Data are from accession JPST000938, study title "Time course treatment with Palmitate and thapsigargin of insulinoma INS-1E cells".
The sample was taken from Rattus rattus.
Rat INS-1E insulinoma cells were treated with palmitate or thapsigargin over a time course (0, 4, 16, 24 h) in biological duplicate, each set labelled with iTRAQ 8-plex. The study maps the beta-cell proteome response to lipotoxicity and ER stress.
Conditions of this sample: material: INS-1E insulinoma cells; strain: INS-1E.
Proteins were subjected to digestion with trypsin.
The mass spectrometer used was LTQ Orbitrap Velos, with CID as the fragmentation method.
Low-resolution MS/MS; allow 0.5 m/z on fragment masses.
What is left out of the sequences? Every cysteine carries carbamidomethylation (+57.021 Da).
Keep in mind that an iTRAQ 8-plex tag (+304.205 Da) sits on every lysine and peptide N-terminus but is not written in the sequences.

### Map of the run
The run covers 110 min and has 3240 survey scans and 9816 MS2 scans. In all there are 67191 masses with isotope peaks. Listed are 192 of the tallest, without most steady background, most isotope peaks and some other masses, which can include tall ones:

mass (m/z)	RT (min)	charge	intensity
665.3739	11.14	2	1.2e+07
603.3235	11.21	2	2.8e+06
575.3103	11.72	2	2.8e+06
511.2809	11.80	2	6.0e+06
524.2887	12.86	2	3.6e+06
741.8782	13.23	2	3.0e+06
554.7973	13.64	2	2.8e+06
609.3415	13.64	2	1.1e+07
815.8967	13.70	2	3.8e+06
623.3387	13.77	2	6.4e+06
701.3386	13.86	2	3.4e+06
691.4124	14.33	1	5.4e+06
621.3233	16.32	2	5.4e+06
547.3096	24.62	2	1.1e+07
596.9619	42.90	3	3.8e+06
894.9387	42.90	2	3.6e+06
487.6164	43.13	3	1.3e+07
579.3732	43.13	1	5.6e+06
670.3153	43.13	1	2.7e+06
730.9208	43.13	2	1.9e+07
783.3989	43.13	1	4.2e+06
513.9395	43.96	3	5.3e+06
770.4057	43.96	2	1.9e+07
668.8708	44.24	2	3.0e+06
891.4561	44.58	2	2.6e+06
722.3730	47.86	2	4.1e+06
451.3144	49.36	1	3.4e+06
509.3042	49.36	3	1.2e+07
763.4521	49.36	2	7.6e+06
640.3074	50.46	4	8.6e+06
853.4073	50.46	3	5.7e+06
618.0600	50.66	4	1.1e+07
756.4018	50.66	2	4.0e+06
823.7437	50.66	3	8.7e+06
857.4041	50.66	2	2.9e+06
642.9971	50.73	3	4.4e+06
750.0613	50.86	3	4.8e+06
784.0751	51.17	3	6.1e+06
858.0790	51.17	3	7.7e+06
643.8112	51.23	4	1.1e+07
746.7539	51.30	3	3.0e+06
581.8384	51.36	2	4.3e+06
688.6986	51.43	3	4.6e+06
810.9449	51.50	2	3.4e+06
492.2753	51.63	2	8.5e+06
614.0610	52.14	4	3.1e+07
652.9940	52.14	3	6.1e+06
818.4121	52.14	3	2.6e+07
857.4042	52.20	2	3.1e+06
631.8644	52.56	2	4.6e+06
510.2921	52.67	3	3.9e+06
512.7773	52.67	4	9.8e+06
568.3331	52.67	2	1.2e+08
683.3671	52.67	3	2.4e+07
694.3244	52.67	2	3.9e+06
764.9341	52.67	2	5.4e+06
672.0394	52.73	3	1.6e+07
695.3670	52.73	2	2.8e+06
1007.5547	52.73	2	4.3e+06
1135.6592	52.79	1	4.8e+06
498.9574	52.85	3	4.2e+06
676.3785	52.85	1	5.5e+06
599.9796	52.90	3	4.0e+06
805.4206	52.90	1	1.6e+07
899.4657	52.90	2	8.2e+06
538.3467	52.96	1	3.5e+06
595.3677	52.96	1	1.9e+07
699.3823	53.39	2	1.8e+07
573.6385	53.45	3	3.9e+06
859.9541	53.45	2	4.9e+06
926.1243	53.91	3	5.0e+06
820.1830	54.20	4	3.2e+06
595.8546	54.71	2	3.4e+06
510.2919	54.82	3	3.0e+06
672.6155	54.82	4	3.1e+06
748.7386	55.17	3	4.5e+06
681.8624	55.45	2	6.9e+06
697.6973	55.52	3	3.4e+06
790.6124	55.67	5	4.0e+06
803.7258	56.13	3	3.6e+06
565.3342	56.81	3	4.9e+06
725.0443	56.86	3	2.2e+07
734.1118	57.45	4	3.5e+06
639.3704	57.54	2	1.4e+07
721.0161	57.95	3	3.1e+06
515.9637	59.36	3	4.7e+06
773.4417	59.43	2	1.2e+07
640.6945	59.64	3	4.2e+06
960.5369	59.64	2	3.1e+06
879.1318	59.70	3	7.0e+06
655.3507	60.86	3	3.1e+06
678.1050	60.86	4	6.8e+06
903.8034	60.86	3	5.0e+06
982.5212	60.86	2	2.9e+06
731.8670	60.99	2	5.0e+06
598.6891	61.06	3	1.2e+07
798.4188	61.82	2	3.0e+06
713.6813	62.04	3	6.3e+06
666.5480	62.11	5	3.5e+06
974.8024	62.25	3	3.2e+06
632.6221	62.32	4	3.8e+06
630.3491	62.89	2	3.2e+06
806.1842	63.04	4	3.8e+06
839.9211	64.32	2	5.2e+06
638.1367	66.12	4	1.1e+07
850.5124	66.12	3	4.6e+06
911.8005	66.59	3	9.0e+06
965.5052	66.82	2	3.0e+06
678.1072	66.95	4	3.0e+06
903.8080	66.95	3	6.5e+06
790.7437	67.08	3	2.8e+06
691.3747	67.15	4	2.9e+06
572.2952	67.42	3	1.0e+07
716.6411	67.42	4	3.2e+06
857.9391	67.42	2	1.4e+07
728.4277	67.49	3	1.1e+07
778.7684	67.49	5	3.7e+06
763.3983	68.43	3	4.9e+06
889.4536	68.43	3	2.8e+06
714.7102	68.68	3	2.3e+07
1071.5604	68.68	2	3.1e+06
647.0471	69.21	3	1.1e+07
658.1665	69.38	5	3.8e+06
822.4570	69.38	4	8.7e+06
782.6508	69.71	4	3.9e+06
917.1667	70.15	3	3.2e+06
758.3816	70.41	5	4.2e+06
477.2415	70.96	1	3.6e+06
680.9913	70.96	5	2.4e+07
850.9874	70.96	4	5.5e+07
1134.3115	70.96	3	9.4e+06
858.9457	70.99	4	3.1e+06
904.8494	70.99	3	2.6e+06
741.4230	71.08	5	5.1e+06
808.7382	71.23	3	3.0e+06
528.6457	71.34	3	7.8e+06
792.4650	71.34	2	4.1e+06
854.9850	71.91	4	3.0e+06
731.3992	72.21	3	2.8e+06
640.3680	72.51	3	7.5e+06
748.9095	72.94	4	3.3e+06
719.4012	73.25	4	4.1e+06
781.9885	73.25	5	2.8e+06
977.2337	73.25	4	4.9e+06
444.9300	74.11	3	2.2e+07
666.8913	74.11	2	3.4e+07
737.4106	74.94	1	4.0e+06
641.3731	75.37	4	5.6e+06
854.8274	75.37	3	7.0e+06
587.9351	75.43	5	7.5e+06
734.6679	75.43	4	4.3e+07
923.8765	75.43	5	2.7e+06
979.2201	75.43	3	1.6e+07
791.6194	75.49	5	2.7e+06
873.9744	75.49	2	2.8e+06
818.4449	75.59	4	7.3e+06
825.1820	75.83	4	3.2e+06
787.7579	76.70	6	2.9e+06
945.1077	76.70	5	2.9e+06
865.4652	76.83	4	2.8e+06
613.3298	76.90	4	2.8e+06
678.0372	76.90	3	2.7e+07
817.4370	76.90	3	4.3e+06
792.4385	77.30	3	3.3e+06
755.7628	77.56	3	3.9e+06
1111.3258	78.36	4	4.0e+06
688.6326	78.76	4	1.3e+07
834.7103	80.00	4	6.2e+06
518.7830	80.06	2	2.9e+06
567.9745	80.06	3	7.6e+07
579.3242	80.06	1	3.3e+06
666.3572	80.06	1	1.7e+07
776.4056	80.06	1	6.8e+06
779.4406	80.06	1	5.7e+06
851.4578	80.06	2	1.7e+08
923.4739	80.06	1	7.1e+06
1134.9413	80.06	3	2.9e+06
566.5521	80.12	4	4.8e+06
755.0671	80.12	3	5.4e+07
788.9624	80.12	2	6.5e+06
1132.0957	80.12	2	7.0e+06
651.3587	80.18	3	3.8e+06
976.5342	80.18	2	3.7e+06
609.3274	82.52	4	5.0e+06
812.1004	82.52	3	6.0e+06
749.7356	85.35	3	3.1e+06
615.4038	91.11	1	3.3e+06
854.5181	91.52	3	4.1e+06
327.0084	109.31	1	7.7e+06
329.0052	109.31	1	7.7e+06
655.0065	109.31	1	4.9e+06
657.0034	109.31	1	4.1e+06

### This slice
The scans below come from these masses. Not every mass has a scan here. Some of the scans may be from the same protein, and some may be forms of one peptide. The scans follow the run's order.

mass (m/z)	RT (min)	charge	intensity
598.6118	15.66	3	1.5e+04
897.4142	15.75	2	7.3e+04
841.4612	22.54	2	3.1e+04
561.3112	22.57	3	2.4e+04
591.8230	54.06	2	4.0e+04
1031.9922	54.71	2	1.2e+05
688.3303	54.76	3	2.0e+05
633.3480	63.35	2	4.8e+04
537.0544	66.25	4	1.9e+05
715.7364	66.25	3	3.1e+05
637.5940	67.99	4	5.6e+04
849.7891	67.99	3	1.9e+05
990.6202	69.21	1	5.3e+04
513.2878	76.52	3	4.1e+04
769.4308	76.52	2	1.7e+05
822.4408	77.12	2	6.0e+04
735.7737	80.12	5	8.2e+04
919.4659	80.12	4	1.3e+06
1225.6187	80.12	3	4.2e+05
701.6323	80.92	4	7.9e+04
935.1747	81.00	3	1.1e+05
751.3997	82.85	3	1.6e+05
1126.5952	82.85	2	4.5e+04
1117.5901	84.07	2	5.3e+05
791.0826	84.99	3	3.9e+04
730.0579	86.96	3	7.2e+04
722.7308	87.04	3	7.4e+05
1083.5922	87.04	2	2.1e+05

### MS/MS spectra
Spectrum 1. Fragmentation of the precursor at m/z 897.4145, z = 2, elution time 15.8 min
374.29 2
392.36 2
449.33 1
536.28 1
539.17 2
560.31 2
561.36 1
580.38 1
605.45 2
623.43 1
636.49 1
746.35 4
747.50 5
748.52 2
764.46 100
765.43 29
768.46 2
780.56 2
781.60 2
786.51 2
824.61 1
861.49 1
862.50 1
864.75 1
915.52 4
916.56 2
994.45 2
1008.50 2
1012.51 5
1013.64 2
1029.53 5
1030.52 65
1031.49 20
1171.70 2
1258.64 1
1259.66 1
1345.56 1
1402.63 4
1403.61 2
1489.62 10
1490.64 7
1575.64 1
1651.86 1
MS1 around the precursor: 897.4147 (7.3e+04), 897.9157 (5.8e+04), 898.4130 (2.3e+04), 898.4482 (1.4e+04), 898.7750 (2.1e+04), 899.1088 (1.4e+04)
Ranked matches: {"SGSSYEDPQSNYR": "99%"}
Protein: Nuclear transport factor 2-like export factor 2 (Nxt2, A0A8I5ZTZ1, Rattus norvegicus)
Peak labels: b1+ = 392.36 | b2+ = 449.33 | b4+ = 623.43 | y6-H2O+ = 746.35 | y6-NH3+ = 747.50 | y6-NH3+ isotope = 748.52 | y6+ = 764.46 | y6+ isotope = 765.43 | b5-H2O+ = 768.46 | b5+ = 786.51 | y7-H2O+ = 861.49 | b6+ = 915.52 | b6+ isotope = 916.56 | y8+ = 1008.50 | b7-H2O+ = 1012.51 | b7-H2O+ isotope = 1013.64 | b7+ = 1030.52 | b7+ isotope = 1031.49 | y12+ = 1402.63 | y12+ isotope = 1403.61

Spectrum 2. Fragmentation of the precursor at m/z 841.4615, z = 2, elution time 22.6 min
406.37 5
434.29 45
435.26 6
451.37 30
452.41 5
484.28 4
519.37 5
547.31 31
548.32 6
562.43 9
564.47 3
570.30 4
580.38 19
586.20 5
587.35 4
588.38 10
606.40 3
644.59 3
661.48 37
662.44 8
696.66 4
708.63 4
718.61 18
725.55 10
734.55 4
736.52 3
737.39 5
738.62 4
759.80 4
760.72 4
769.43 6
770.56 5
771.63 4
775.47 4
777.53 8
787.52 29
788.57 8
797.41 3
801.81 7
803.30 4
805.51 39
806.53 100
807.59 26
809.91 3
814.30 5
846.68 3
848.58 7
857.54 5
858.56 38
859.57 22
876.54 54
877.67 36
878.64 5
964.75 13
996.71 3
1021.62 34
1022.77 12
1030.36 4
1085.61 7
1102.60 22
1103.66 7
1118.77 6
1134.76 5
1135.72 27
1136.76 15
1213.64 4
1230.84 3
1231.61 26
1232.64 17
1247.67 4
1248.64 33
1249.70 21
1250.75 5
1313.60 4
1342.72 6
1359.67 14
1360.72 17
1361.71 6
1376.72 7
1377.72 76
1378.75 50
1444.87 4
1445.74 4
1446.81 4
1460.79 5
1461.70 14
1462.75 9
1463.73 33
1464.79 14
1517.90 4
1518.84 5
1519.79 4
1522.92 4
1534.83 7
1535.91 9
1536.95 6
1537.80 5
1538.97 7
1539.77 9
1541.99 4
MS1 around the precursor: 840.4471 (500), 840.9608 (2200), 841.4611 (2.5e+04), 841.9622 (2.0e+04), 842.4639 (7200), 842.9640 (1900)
Ranked matches: {"ELNGSAPEEK": "99%"}
Protein: Phospholipase A-2-activating protein (Plaa, P54319, Rattus norvegicus)
Peak labels: a1+ = 406.37 | b1+ = 434.29 | b1+ isotope = 435.26 | y1+ = 451.37 | y1+ isotope = 452.41 | a2+ = 519.37 | b2+ = 547.31 | b2+ isotope = 548.32 | y2-H2O+ = 562.43 | y2+ = 580.38 | b3+ = 661.48 | b3+ isotope = 662.44 | b4+ = 718.61 | a5+ = 777.53 | b5-H2O+ = 787.52 | b5-H2O+ isotope = 788.57 | b5+ = 805.51 | y4+ = 806.53 | y4+ isotope = 807.59 | a6+ = 848.58 | b6-H2O+ = 858.56 | b6+ = 876.54 | y6+ = 964.75 | y7+ = 1021.62 | y7+ isotope = 1022.77 | b8-NH3+ = 1085.61 | b8+ = 1102.60 | b8+ isotope = 1103.66 | y8+ = 1135.72 | y8+ isotope = 1136.76 | b9-H2O+ = 1213.64 | b9+ = 1231.61 | b9+ isotope = 1232.64 | y9+ = 1248.64 | y9+ isotope = 1249.70

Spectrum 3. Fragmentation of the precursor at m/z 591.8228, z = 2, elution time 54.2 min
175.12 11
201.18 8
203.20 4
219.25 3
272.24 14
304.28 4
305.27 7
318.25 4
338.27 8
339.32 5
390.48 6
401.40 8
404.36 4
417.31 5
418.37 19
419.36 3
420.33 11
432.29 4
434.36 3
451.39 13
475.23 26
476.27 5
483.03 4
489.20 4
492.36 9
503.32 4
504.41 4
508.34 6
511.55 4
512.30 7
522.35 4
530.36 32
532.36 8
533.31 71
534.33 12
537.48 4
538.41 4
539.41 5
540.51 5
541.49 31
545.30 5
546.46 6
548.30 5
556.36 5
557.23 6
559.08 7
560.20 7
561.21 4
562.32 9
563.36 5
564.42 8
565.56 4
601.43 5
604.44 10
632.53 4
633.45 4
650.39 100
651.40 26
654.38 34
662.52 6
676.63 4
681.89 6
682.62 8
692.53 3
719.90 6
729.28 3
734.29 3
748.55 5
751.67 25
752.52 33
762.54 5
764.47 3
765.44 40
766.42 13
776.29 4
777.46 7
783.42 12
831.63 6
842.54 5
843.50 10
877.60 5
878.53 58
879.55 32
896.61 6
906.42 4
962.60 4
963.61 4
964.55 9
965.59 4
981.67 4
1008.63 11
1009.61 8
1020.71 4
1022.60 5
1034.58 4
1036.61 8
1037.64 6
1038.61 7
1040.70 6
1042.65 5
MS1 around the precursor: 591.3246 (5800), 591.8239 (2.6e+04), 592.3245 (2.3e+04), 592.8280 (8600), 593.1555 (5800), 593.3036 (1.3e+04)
Ranked matches: {"LDAFQER": "98%"}
Protein: Scaffold attachment factor B2 (Safb2, A0A8I6AJV7, Rattus norvegicus)
Peak labels: y1+ = 175.12 | y2+ = 304.28 | b1+ = 418.37 | b1+ isotope = 419.36 | y3+ = 432.29 | b2+ = 533.31 | b2+ isotope = 534.33 | y4-NH3+ = 562.32 | b3+ = 604.44 | y5+ = 650.39 | y5+ isotope = 651.40 | y6+ = 765.44 | y6+ isotope = 766.42 | b6+ = 1008.63 | b6+ isotope = 1009.61

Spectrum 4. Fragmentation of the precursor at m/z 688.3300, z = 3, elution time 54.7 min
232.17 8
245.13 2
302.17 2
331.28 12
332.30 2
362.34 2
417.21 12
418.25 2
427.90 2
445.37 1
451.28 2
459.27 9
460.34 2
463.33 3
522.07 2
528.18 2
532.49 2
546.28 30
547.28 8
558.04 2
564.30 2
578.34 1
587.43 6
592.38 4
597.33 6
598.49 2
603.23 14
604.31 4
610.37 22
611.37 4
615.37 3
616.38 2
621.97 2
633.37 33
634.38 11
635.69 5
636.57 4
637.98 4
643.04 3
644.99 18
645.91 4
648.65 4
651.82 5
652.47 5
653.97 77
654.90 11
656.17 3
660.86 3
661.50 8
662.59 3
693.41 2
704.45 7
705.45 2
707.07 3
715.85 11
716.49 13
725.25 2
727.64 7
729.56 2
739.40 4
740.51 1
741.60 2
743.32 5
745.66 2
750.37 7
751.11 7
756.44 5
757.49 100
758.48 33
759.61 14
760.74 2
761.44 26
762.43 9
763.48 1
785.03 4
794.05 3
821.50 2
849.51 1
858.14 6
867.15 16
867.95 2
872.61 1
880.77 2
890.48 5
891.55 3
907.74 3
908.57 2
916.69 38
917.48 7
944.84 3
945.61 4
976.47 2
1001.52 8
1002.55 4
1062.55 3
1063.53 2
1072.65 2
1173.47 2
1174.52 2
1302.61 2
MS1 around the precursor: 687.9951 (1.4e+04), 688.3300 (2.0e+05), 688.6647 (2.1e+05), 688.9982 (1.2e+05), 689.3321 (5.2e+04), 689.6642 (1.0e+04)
Ranked matches: {"GTFFPM[Oxidation]GDEGASSQVGR": "99%"}
Protein: Protein deacetylase HDAC6 (Hdac6, A0A1L5YJQ7, Rattus norvegicus)
Peak labels: y2+ = 232.17 | y3+ = 331.28 | y4+ = 459.27 | y4+ isotope = 460.34 | b2+ = 463.33 | y5+ = 546.28 | y5+ isotope = 547.28 | b8++ = 587.43 | b3-H2O+ = 592.38 | b3+ = 610.37 | b3+ isotope = 611.37 | y6-H2O+ = 615.37 | y6+ = 633.37 | y6+ isotope = 634.38 | y13-H2O++ = 644.99 | b9++ = 651.82 | y13++ = 653.97 | y7+ = 704.45 | y7+ isotope = 705.45 | b11++ = 715.85 | b4-H2O+ = 739.40 | b4-H2O+ isotope = 740.51 | b4+ = 757.49 | b4+ isotope = 758.48 | y8+ = 761.44 | y8+ isotope = 762.43 | b14++ = 867.15 | y9+ = 890.48 | y9+ isotope = 891.55 | b15++ = 916.69 | b6+ = 1001.52 | b6+ isotope = 1002.55 | y11+ = 1062.55 | y11+ isotope = 1063.53 | b9+ = 1302.61

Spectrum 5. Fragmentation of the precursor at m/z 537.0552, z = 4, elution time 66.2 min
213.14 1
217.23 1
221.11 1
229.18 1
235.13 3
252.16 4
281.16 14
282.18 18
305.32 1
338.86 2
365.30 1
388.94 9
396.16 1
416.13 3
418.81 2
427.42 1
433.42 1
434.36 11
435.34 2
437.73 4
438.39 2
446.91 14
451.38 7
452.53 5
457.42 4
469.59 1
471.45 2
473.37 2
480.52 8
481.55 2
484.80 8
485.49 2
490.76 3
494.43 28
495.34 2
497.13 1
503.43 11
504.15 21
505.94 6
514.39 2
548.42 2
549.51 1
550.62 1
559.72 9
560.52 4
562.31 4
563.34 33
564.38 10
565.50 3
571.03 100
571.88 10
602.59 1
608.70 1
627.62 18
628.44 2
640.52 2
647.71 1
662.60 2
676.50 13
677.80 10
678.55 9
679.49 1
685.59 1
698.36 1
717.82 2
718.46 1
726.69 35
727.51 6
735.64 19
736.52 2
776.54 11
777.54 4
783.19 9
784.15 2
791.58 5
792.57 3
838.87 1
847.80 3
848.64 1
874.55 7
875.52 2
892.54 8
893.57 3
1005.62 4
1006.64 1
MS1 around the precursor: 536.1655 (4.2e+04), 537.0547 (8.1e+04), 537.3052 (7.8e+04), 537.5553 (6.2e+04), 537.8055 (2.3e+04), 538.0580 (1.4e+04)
Ranked matches: {"EELDTLLNHPDIK": "99%"}
Protein: ADP-ribosylation factor-like protein 6 (Arl6, A0ABK0LT77, Rattus norvegicus)
Peak labels: b2++ = 282.18 | y4++ = 388.94 | b1+ = 434.36 | b1+ isotope = 435.34 | b5++ or y9-NH3+++ = 446.91 | y1+ = 451.38 | y5++ = 457.42 | b6-H2O++ = 494.43 | b6++ = 503.43 | y6++ = 514.39 | b7++ = 559.72 | b2+ = 563.34 | y7++ = 571.03 | y8++ = 627.62 | b3+ or b9-H2O++ = 676.50 | y9++ = 677.80 | y10-H2O++ = 726.69 | y10++ = 735.64 | y4+ = 776.54 | y4+ isotope = 777.54 | y11-H2O++ or b11-NH3++ = 783.19 | b5-H2O+ = 874.55 | b5-H2O+ isotope = 875.52 | b5+ = 892.54 | b5+ isotope = 893.57 | b6+ = 1005.62 | b6+ isotope = 1006.64

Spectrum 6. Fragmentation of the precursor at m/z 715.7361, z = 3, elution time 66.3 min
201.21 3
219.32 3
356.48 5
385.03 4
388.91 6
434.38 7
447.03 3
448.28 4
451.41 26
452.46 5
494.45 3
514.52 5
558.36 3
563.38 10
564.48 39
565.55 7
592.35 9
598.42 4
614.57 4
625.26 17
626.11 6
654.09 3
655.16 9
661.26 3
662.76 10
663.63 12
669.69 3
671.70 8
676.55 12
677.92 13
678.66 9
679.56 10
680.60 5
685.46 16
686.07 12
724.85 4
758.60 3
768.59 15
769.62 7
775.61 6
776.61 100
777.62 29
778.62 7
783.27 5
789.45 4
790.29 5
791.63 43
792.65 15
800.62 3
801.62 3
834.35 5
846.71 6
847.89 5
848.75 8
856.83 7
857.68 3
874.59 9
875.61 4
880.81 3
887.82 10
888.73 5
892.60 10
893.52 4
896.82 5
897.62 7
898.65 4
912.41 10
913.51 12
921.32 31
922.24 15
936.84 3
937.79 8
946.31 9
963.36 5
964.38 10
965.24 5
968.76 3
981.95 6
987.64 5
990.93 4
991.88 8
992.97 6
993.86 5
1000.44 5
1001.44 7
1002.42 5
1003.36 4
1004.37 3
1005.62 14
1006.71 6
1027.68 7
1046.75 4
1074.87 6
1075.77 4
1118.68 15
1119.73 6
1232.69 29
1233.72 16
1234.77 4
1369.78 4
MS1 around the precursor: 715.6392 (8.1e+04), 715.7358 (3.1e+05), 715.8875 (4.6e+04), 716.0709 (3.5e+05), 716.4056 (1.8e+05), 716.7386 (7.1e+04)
The same neutral mass as scan 5, at another charge and at about the same time. Recurring here: scan 5's b2+, b5+, b6+, y1+, y4+, y6++ and y9++.
Ranked matches: {"EELDTLLNHPDIK": "99%"}
Protein: ADP-ribosylation factor-like protein 6 (Arl6, A0ABK0LT77, Rattus norvegicus)
Peak labels: y1+ = 451.41 | y1+ isotope = 452.46 | y6++ = 514.52 | b2+ = 563.38 | y2+ = 564.48 | y2+ isotope = 565.55 | b3+ or b9-H2O++ = 676.55 | y9++ = 677.92 | y3+ = 679.56 | y3+ isotope = 680.60 | b9++ = 685.46 | y4-H2O+ = 758.60 | y4+ = 776.61 | y4+ isotope = 777.62 | b11++ = 791.63 | b5-H2O+ = 874.59 | b5-H2O+ isotope = 875.61 | b5+ = 892.60 | b5+ isotope = 893.52 | y5+ = 913.51 | b6-H2O+ = 987.64 | b6+ = 1005.62 | b6+ isotope = 1006.71 | y6+ = 1027.68 | b7+ = 1118.68 | b7+ isotope = 1119.73 | b8+ = 1232.69 | b8+ isotope = 1233.72 | b9+ = 1369.78

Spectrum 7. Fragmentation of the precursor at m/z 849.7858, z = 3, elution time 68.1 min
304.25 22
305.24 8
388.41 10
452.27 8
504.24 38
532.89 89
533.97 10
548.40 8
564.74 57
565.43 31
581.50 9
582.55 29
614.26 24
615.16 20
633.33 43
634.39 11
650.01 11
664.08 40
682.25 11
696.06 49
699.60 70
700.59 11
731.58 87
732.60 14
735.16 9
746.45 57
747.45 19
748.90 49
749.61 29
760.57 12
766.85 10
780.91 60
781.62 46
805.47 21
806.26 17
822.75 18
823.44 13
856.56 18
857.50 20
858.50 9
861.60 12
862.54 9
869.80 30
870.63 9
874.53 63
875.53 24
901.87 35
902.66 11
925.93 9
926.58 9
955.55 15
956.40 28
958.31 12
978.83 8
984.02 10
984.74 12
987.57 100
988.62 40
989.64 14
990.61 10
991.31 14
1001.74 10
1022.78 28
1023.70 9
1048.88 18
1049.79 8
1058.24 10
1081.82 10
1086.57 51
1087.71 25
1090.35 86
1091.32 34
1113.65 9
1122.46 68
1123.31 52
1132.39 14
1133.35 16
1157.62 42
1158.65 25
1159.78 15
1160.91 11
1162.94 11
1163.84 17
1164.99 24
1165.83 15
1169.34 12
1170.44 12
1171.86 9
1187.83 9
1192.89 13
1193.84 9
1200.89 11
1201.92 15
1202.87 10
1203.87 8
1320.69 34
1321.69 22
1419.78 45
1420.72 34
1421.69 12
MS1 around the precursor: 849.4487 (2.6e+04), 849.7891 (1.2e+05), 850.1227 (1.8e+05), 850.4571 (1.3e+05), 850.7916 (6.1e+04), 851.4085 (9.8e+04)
Ranked matches: {"M[Oxidation]EKDVYAVLQLEAEER": "99%"}
Protein: Probable ATP-dependent RNA helicase DDX27 (Ddx27, B1H269, Rattus norvegicus)
Peak labels: y2+ = 304.25 | b1+ = 452.27 | y4+ = 504.24 | y5+ = 633.33 | y5+ isotope = 634.39 | b6++ = 696.06 | y15+++ = 699.60 | b7++ = 731.58 | y6+ = 746.45 | y6+ isotope = 747.45 | b8++ = 780.91 | y7+ = 874.53 | y7+ isotope = 875.53 | b10++ = 901.87 | b11++ = 958.31 | y14++ = 984.02 | y8+ = 987.57 | y8+ isotope = 988.62 | b12++ = 1022.78 | y15++ = 1048.88 | b13++ = 1058.24 | y9+ = 1086.57 | y9+ isotope = 1087.71 | b14-H2O++ = 1113.65 | b14++ = 1122.46 | y10+ = 1157.62 | y10+ isotope = 1158.65 | y11+ = 1320.69 | y11+ isotope = 1321.69 | y12+ = 1419.78 | y12+ isotope = 1420.72

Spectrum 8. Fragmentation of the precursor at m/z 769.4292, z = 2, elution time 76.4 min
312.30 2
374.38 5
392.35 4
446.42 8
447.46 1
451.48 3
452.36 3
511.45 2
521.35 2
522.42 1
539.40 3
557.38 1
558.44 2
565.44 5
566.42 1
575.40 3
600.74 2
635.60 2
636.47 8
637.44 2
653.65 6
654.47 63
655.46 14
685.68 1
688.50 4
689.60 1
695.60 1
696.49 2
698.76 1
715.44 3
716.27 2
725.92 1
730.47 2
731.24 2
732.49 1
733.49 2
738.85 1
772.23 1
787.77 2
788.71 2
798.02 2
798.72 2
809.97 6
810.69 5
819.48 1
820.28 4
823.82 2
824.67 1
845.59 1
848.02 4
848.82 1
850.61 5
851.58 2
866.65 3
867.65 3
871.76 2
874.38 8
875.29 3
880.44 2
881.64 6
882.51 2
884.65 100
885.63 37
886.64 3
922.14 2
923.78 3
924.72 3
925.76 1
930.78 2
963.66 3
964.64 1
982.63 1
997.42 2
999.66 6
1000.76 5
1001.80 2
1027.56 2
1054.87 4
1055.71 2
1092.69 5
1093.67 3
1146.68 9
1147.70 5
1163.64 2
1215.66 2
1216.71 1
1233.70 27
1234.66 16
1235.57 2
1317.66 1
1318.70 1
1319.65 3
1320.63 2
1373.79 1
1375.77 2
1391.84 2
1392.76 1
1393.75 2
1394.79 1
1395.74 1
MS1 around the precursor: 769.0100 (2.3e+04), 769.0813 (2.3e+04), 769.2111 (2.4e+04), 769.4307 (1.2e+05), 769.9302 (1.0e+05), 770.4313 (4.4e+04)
Ranked matches: {"SFDPVLEALSR": "99%"}
Protein: Coiled-coil and C2 domain-containing protein 1A (Cc2d1a, Q66HA5, Rattus norvegicus)
Peak labels: b1+ = 392.35 | y4+ = 446.42 | y4+ isotope = 447.46 | b2-H2O+ = 521.35 | b2+ = 539.40 | y5+ = 575.40 | b3-H2O+ = 636.47 | b3+ = 654.47 | b3+ isotope = 655.46 | y6+ = 688.50 | y6+ isotope = 689.60 | b4-H2O+ = 733.49 | b5+ = 850.61 | b5+ isotope = 851.58 | y8-H2O+ = 866.65 | y8+ = 884.65 | y8+ isotope = 885.63 | b6+ = 963.66 | b6+ isotope = 964.64 | y9+ = 999.66 | y9+ isotope = 1000.76 | b7+ = 1092.69 | b7+ isotope = 1093.67 | y10+ = 1146.68 | y10+ isotope = 1147.70

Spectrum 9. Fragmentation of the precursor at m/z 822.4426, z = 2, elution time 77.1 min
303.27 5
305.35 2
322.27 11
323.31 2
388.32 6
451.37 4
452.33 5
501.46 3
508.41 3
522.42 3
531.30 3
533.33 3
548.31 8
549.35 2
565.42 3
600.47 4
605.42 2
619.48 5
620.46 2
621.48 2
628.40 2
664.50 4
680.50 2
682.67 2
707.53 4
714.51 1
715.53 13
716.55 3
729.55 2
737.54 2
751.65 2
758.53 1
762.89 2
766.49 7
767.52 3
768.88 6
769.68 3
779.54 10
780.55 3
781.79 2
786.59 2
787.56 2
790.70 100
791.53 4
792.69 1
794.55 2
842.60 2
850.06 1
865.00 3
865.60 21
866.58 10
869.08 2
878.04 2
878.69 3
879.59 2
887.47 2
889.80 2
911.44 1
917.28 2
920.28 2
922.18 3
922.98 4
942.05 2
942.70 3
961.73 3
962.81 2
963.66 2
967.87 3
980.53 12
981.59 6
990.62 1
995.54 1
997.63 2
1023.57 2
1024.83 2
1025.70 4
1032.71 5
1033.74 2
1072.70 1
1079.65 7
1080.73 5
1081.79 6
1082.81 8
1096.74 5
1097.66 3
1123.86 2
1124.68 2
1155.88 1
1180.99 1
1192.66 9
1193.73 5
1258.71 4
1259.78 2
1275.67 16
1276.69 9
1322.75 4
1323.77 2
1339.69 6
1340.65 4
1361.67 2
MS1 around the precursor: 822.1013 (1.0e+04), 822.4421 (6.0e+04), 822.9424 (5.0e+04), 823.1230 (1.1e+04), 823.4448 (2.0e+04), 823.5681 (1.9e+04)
Ranked matches: {"M[Oxidation]LVDVFAPEFR": "99%"}
Protein: WASH complex subunit 4 (Washc4, A0ABK0LHS6, Rattus norvegicus)
Peak labels: y2+ = 322.27 | y3+ = 451.37 | b1+ = 452.33 | y4+ = 548.31 | y4+ isotope = 549.35 | b2+ = 565.42 | y5+ = 619.48 | y5+ isotope = 620.46 | b3+ = 664.50 | y6+ = 766.49 | y6+ isotope = 767.52 | b4+ = 779.54 | b4+ isotope = 780.55 | y7+ = 865.60 | y7+ isotope = 866.58 | b5+ = 878.69 | b5+ isotope = 879.59 | y8+ = 980.53 | y8+ isotope = 981.59 | b6+ = 1025.70 | y9+ = 1079.65 | y9+ isotope = 1080.73 | b7+ = 1096.74 | b7+ isotope = 1097.66 | y10+ = 1192.66 | b8+ = 1193.73 | b9+ = 1322.75 | b9+ isotope = 1323.77

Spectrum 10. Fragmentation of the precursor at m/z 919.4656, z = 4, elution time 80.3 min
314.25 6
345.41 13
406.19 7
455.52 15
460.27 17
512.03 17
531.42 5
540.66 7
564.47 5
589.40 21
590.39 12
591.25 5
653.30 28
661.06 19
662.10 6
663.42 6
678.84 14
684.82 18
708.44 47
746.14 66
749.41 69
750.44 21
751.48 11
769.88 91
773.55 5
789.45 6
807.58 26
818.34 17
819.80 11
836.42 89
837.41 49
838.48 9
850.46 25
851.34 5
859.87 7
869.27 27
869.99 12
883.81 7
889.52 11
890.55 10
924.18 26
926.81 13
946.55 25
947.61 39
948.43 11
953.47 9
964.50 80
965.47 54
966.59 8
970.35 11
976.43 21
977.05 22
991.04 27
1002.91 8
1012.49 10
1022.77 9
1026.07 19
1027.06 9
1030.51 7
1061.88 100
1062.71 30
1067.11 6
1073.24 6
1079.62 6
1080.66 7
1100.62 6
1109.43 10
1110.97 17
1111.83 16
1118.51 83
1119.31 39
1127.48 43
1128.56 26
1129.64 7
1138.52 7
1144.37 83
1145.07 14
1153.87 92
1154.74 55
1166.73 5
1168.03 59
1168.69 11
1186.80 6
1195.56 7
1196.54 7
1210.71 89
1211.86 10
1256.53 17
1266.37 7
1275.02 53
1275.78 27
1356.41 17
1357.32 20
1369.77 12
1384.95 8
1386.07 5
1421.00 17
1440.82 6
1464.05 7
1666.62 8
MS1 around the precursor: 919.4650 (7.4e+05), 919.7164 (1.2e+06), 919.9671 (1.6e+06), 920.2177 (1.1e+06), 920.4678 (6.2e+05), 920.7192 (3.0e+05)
Ranked matches: {"ILGAHILGPGAGEM[Oxidation]VNEAALALEYGASCEDVAR": "99%"}
Protein: Dihydrolipoyl dehydrogenase, mitochondrial (Dld, Q6P6R2, Rattus norvegicus)
Peak labels: y3+ = 345.41 | b6++ = 455.52 | y4+ = 460.27 | b7++ = 512.03 | b2+ = 531.42 | b8++ = 540.66 | y10++ = 564.47 | y5+ = 589.40 | b11++ = 653.30 | b13++ = 746.14 | y6+ = 749.41 | y6+ isotope = 750.44 | y7-H2O+ = 818.34 | b14++ = 819.80 | y7+ = 836.42 | y7+ isotope = 837.41 | b15++ = 869.27 | y8-H2O+ = 889.52 | y9-H2O+ = 946.55 | y9+ = 964.50 | y9+ isotope = 965.47 | y18++ = 970.35 | b7+ = 1022.77 | b18++ = 1026.07 | b19++ = 1061.88 | b8+ = 1079.62 | y10-H2O+ or b20-H2O++ = 1109.43 | b20++ = 1118.51 | y10+ = 1127.48 | y10+ isotope = 1128.56 | b21++ = 1153.87 | y11+ = 1256.53 | b23++ = 1275.02 | b24++ = 1356.41 | y12+ = 1369.77 | b25++ = 1384.95 | b27++ = 1464.05

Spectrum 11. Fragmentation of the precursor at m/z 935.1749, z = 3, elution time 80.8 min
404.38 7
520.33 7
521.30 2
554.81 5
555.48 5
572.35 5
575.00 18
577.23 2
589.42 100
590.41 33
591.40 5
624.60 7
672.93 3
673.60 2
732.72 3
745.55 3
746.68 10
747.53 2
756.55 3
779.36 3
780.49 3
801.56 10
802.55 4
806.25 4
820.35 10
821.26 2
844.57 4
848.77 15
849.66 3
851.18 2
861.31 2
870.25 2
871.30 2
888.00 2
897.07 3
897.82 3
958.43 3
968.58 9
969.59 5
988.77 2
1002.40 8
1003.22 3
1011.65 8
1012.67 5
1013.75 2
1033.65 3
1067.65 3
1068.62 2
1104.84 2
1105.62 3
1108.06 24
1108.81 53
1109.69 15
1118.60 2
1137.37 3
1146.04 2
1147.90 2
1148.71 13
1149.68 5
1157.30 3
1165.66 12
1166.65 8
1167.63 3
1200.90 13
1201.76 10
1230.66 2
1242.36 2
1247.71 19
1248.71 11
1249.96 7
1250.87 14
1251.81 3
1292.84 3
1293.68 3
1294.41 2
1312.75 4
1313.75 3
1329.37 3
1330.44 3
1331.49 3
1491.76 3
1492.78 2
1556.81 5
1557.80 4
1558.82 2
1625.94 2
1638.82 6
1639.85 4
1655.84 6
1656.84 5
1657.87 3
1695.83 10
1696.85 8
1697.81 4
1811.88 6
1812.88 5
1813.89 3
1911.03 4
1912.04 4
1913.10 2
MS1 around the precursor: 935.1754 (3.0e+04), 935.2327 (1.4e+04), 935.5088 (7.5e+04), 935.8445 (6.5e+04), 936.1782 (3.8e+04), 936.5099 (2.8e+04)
Ranked matches: {"VSVTARDDVPFFGPPLPDPAVFR": "99%"}
Protein: Rap1 GTPase-activating protein (Rap1gap, A0A8I5ZN32, Rattus norvegicus)
Peak labels: b1+ = 404.38 | b8++ or y11-NH3++ = 575.00 | y5+ = 589.42 | b10++ = 672.93 | b11++ = 746.68 | y7+ = 801.56 | y7+ isotope = 802.55 | b12++ = 820.35 | b13++ = 848.77 | b14++ = 897.07 | y9+ = 1011.65 | y9+ isotope = 1012.67 | b7+ = 1033.65 | b18++ or y20++ = 1108.06 | y10+ = 1108.81 | y10+ isotope = 1109.69 | b8+ = 1148.71 | b8+ isotope = 1149.68 | y11+ = 1165.66 | y11+ isotope = 1166.65 | y22++ = 1200.90 | b9+ = 1247.71 | b9+ isotope = 1248.71 | y12+ = 1312.75 | y12+ isotope = 1313.75 | y14+ = 1556.81 | y14+ isotope = 1557.80 | b13+ = 1695.83 | b13+ isotope = 1696.85

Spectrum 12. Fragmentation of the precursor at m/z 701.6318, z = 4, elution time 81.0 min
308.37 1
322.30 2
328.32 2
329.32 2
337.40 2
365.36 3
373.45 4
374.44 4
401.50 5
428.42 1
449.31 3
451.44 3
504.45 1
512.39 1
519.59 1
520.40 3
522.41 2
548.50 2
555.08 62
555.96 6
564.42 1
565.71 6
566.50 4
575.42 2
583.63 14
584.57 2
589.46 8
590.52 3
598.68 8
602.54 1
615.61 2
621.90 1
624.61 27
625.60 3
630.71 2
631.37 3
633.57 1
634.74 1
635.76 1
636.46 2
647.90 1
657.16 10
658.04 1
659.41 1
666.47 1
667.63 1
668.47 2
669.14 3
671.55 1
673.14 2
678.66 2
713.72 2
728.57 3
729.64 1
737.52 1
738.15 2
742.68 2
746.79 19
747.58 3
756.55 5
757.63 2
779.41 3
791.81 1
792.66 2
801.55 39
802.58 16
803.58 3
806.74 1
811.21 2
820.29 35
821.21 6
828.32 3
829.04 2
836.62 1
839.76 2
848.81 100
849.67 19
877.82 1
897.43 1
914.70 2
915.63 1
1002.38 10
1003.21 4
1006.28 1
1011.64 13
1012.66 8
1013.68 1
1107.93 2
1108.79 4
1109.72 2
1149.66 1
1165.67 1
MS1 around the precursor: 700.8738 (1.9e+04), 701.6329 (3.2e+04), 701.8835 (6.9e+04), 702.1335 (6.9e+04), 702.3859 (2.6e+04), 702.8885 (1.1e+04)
The same neutral mass as scan 11, in a different charge state and at about the same time. Shared peaks include that scan's b11++, b12++, b13++, y5+, y7+, y9+ and y10+.
Ranked matches: {"VSVTARDDVPFFGPPLPDPAVFR": "99%"}
Protein: Rap1 GTPase-activating protein (Rap1gap, A0A8I5ZN32, Rattus norvegicus)
Peak labels: y2+ = 322.30 | y7++ = 401.50 | y10++ = 555.08 | y11++ = 583.63 | y5+ = 589.46 | b9++ = 624.61 | y12++ = 657.16 | b11++ = 746.79 | y7+ = 801.55 | y7+ isotope = 802.58 | b12++ = 820.29 | b13++ = 848.81 | b16++ = 1002.38 | y9+ = 1011.64 | y9+ isotope = 1012.66 | y10+ = 1108.79 | y10+ isotope = 1109.72

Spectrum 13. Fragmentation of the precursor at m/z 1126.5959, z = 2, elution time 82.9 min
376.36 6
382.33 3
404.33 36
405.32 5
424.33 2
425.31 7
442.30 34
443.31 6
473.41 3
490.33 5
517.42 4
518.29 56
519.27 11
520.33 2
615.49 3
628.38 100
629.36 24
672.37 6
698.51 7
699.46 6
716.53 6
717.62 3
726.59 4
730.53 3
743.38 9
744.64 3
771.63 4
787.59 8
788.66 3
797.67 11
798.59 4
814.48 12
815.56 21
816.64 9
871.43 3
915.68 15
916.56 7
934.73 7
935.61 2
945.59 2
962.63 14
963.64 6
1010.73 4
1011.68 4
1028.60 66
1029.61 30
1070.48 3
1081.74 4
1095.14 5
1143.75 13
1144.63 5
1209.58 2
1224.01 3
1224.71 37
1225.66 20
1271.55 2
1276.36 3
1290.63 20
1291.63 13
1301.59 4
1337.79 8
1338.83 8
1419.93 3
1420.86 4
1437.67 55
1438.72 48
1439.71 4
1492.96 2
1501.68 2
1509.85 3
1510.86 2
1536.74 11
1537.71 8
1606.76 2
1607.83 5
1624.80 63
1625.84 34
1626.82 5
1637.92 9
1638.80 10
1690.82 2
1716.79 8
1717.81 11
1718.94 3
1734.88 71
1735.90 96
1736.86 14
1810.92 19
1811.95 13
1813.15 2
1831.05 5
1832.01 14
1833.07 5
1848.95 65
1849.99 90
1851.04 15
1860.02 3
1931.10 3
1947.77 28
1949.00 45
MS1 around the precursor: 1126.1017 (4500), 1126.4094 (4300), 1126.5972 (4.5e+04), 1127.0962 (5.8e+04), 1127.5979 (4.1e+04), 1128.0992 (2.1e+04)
Ranked matches: {"VNPTVFFDITADGEPLGR": "99%"}
Protein: Peptidyl-prolyl cis-trans isomerase A (Ppia, P10111, Rattus norvegicus)
Peak labels: a1+ = 376.36 | b1+ = 404.33 | b1+ isotope = 405.32 | y4-H2O+ = 424.33 | y4-NH3+ = 425.31 | y4+ = 442.30 | y4+ isotope = 443.31 | a2+ = 490.33 | b2+ = 518.29 | b2+ isotope = 519.27 | b3+ = 615.49 | y6+ = 628.38 | y6+ isotope = 629.36 | b4-H2O+ = 698.51 | b4+ = 716.53 | b4+ isotope = 717.62 | y7+ = 743.38 | a5+ = 787.59 | y8+ = 814.48 | b5+ = 815.56 | b5+ isotope = 816.64 | a6+ = 934.73 | b6-NH3+ = 945.59 | b6+ = 962.63 | b6+ isotope = 963.64 | y10+ = 1028.60 | y10+ isotope = 1029.61 | a7+ = 1081.74 | y11+ = 1143.75 | y11+ isotope = 1144.63 | b8+ = 1224.71 | b8+ isotope = 1225.66 | y12+ = 1290.63 | y12+ isotope = 1291.63 | b9+ = 1337.79 | b9+ isotope = 1338.83 | b10-H2O+ = 1420.86 | y13+ = 1437.67 | b11-NH3+ = 1492.96 | b11+ = 1509.85 | b11+ isotope = 1510.86 | y14+ = 1536.74 | y14+ isotope = 1537.71 | b12-NH3+ = 1607.83 | b12+ = 1624.80 | b12+ isotope = 1625.84 | y15+ = 1637.92 | y15+ isotope = 1638.80 | y16-H2O+ = 1716.79 | y16-NH3+ = 1717.81 | y16-NH3+ isotope = 1718.94 | y16+ = 1734.88 | b14+ = 1810.92 | b14+ isotope = 1811.95 | y17-H2O+ = 1831.05 | y17-NH3+ = 1832.01 | y17-NH3+ isotope = 1833.07 | y17+ = 1848.95 | y17+ isotope = 1849.99

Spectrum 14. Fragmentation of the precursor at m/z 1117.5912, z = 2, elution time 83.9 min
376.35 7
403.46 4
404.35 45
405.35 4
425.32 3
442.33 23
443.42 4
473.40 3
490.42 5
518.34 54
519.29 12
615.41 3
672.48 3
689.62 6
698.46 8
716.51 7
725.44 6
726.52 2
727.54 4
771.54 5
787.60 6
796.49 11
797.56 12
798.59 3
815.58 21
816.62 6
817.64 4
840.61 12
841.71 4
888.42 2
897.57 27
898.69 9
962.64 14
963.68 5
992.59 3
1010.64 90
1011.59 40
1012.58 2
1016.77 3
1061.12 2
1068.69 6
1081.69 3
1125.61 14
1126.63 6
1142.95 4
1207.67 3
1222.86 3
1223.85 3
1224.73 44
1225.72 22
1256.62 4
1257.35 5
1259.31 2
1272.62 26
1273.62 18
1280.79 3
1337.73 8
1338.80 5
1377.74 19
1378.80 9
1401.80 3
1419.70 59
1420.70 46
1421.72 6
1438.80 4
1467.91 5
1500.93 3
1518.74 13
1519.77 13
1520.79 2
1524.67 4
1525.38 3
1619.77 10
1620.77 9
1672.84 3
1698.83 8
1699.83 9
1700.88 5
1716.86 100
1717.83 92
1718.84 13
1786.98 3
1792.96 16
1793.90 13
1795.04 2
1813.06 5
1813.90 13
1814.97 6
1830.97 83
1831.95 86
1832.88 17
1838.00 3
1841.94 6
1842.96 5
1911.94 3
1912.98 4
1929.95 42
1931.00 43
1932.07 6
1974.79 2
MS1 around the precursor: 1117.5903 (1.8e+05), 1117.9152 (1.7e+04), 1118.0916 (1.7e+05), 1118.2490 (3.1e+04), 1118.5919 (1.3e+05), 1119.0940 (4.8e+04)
Ranked matches: {"VNPTVFFDITAD[Dehydrated]GEPLGR": "45%", "VNPTVFFDITADGE[Dehydrated]PLGR": "40%"}
Protein: Peptidyl-prolyl cis-trans isomerase A (Ppia, P10111, Rattus norvegicus)
Peak labels under the best match: a1+ = 376.35 | b1+ = 404.35 | b1+ isotope = 405.35 | y4-NH3+ = 425.32 | y4+ = 442.33 | y4+ isotope = 443.42 | a2+ = 490.42 | b2+ = 518.34 | b2+ isotope = 519.29 | b3+ = 615.41 | b4-H2O+ = 698.46 | b4+ = 716.51 | y7+ = 725.44 | y7+ isotope = 726.52 | a5+ = 787.60 | y8+ = 796.49 | b5-H2O+ = 797.56 | b5+ = 815.58 | b5+ isotope = 816.62 | y9+ = 897.57 | y9+ isotope = 898.69 | b6+ = 962.64 | b6+ isotope = 963.68 | y10-H2O+ = 992.59 | y10+ = 1010.64 | y10+ isotope = 1011.59 | a7+ = 1081.69 | y11+ = 1125.61 | y11+ isotope = 1126.63 | b8-NH3+ = 1207.67 | b8+ = 1224.73 | b8+ isotope = 1225.72 | y12+ = 1272.62 | y12+ isotope = 1273.62 | b9+ = 1337.73 | b9+ isotope = 1338.80 | y13-H2O+ = 1401.80 | y13+ = 1419.70 | y13+ isotope = 1420.70 | b10+ = 1438.80 | y14+ = 1518.74 | y14+ isotope = 1519.77 | y15+ = 1619.77 | y15+ isotope = 1620.77 | y16-H2O+ = 1698.83 | y16-NH3+ = 1699.83 | y16-NH3+ isotope = 1700.88 | y16+ = 1716.86 | y16+ isotope = 1717.83 | b14+ = 1792.96 | b14+ isotope = 1793.90 | y17-NH3+ = 1813.90 | y17-NH3+ isotope = 1814.97 | y17+ = 1830.97 | y17+ isotope = 1831.95

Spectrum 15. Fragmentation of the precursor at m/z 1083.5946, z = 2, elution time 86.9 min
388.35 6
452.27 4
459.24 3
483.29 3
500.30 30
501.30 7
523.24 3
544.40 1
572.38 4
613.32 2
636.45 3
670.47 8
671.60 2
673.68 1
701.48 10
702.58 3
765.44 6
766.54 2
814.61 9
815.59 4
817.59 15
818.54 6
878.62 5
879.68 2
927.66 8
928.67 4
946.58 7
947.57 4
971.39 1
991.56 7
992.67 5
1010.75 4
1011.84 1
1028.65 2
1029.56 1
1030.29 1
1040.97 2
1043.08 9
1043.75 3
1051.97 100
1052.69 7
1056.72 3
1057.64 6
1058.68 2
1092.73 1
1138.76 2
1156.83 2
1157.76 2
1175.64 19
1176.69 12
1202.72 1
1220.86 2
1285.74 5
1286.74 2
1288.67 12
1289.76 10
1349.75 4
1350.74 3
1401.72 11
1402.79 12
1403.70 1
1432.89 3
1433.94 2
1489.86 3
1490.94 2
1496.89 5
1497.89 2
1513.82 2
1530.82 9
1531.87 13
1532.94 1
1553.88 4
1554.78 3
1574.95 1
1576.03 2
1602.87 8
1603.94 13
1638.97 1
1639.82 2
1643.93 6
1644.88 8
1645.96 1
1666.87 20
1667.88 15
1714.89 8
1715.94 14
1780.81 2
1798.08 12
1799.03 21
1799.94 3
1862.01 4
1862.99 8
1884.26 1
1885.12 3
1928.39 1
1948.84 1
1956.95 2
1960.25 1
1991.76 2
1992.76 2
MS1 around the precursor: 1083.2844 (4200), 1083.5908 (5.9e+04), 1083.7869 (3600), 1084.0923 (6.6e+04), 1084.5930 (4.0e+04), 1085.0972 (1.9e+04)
Ranked matches: {"M[Oxidation]ALELLTQEFGIPVER": "99%"}
Protein: Alanine--tRNA ligase, cytoplasmic (Aars1, P50475, Rattus norvegicus)
Peak labels: b1+ = 452.27 | y4-NH3+ = 483.29 | y4+ = 500.30 | y4+ isotope = 501.30 | b2+ = 523.24 | y5+ = 613.32 | b3+ = 636.45 | y6+ = 670.47 | y6+ isotope = 671.60 | y12++ = 701.48 | b4+ = 765.44 | b4+ isotope = 766.54 | y7+ = 817.59 | y7+ isotope = 818.54 | b5+ = 878.62 | b5+ isotope = 879.68 | y8+ = 946.58 | y8+ isotope = 947.57 | b6+ = 991.56 | b6+ isotope = 992.67 | y10+ = 1175.64 | y10+ isotope = 1176.69 | y11+ = 1288.67 | y11+ isotope = 1289.76 | b9+ = 1349.75 | b9+ isotope = 1350.74 | y12+ = 1401.72 | b10+ = 1496.89 | b10+ isotope = 1497.89 | y13+ = 1530.82 | b11+ = 1553.88 | b11+ isotope = 1554.78 | y14+ = 1643.93 | b12+ = 1666.87 | b12+ isotope = 1667.88 | y15+ = 1714.89 | b14+ = 1862.99

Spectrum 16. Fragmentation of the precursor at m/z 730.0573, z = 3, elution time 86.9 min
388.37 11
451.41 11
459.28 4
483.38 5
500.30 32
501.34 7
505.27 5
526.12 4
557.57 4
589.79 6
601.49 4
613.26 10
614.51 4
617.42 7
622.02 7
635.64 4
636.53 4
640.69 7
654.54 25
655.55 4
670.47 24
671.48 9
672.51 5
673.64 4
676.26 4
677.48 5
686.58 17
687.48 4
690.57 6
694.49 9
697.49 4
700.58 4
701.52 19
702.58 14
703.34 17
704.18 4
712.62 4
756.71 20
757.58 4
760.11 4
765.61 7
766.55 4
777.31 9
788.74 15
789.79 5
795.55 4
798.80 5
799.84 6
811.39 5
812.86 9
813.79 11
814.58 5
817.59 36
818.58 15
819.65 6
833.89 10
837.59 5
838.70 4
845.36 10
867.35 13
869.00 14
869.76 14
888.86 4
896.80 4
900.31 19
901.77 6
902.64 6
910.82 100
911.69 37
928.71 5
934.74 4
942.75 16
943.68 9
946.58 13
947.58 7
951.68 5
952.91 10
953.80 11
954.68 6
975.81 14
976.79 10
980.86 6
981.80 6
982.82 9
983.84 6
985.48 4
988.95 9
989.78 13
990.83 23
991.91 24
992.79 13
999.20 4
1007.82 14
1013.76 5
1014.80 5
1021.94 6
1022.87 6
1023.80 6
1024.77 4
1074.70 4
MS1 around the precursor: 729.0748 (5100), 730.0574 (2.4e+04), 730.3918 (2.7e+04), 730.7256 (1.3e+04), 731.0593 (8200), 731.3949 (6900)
Compared with scan 15, this peptide measures about 21.98 Da heavier. Recurring here: that scan's y4+, y6+, y7+, y8+ and y12++.
Ranked matches: {"M[Oxidation]ALELLTQEFGIPVER with a sodium ion in place of a proton (+21.982 Da) (unlocalised)": "90%"}
Protein: Alanine--tRNA ligase, cytoplasmic (Aars1, P50475, Rattus norvegicus)
Peak labels: y4+ = 500.30 | y4+ isotope = 501.34 | y6+ = 670.47 | y6+ isotope = 671.48 | b9++ = 686.58 | y12++ = 701.52 | y13++ = 777.31 | b11++ = 788.74 | y7+ = 817.59 | y7+ isotope = 818.58 | b12++ = 845.36 | y15++ = 869.00 | y8+ = 946.58 | y8+ isotope = 947.58 | b15++ = 1007.82 | y9+ = 1074.70

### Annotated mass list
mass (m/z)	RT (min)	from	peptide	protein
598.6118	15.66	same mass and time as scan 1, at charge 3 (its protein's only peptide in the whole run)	SGSSYEDPQSNYR	Nxt2 (rests on one peptide)
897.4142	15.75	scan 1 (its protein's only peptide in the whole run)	SGSSYEDPQSNYR	Nxt2 (rests on one peptide)
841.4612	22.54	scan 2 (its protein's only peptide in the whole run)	ELNGSAPEEK	Plaa (rests on one peptide)
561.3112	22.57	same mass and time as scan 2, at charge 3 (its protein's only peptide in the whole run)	ELNGSAPEEK	Plaa (rests on one peptide)
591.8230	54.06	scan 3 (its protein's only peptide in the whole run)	LDAFQER	Safb2 (rests on one peptide)
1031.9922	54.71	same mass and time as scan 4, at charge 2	GTFFPM[Oxidation]GDEGASSQVGR	Hdac6
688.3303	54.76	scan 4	GTFFPM[Oxidation]GDEGASSQVGR	Hdac6
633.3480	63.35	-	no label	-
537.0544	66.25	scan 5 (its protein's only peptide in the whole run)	EELDTLLNHPDIK	Arl6 (rests on one peptide)
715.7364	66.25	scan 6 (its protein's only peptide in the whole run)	EELDTLLNHPDIK	Arl6 (rests on one peptide)
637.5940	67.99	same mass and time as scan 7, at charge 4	M[Oxidation]EKDVYAVLQLEAEER	Ddx27
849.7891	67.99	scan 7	M[Oxidation]EKDVYAVLQLEAEER	Ddx27
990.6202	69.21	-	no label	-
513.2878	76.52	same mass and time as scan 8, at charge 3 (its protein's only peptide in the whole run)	SFDPVLEALSR	Cc2d1a (rests on one peptide)
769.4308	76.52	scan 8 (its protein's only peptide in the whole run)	SFDPVLEALSR	Cc2d1a (rests on one peptide)
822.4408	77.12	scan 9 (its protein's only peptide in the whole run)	M[Oxidation]LVDVFAPEFR	Washc4 (rests on one peptide)
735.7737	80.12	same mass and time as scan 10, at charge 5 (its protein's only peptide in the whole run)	ILGAHILGPGAGEM[Oxidation]VNEAALALEYGASCEDVAR	Dld (rests on one peptide)
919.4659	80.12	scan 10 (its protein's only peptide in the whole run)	ILGAHILGPGAGEM[Oxidation]VNEAALALEYGASCEDVAR	Dld (rests on one peptide)
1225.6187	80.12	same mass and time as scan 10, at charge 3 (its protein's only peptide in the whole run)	ILGAHILGPGAGEM[Oxidation]VNEAALALEYGASCEDVAR	Dld (rests on one peptide)
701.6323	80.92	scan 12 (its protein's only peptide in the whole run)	VSVTARDDVPFFGPPLPDPAVFR	Rap1gap (rests on one peptide)
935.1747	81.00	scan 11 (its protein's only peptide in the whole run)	VSVTARDDVPFFGPPLPDPAVFR	Rap1gap (rests on one peptide)
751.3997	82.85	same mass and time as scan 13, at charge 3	VNPTVFFDITADGEPLGR	Ppia
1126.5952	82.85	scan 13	VNPTVFFDITADGEPLGR	Ppia
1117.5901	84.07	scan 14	VNPTVFFDITAD[Dehydrated]GEPLGR (site uncertain)	Ppia
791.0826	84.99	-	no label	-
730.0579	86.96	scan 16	M[Oxidation]ALELLTQEFGIPVER with a sodium ion in place of a proton (+21.982 Da); the site is not settled	Aars1
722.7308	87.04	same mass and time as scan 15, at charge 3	M[Oxidation]ALELLTQEFGIPVER	Aars1
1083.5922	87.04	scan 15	M[Oxidation]ALELLTQEFGIPVER	Aars1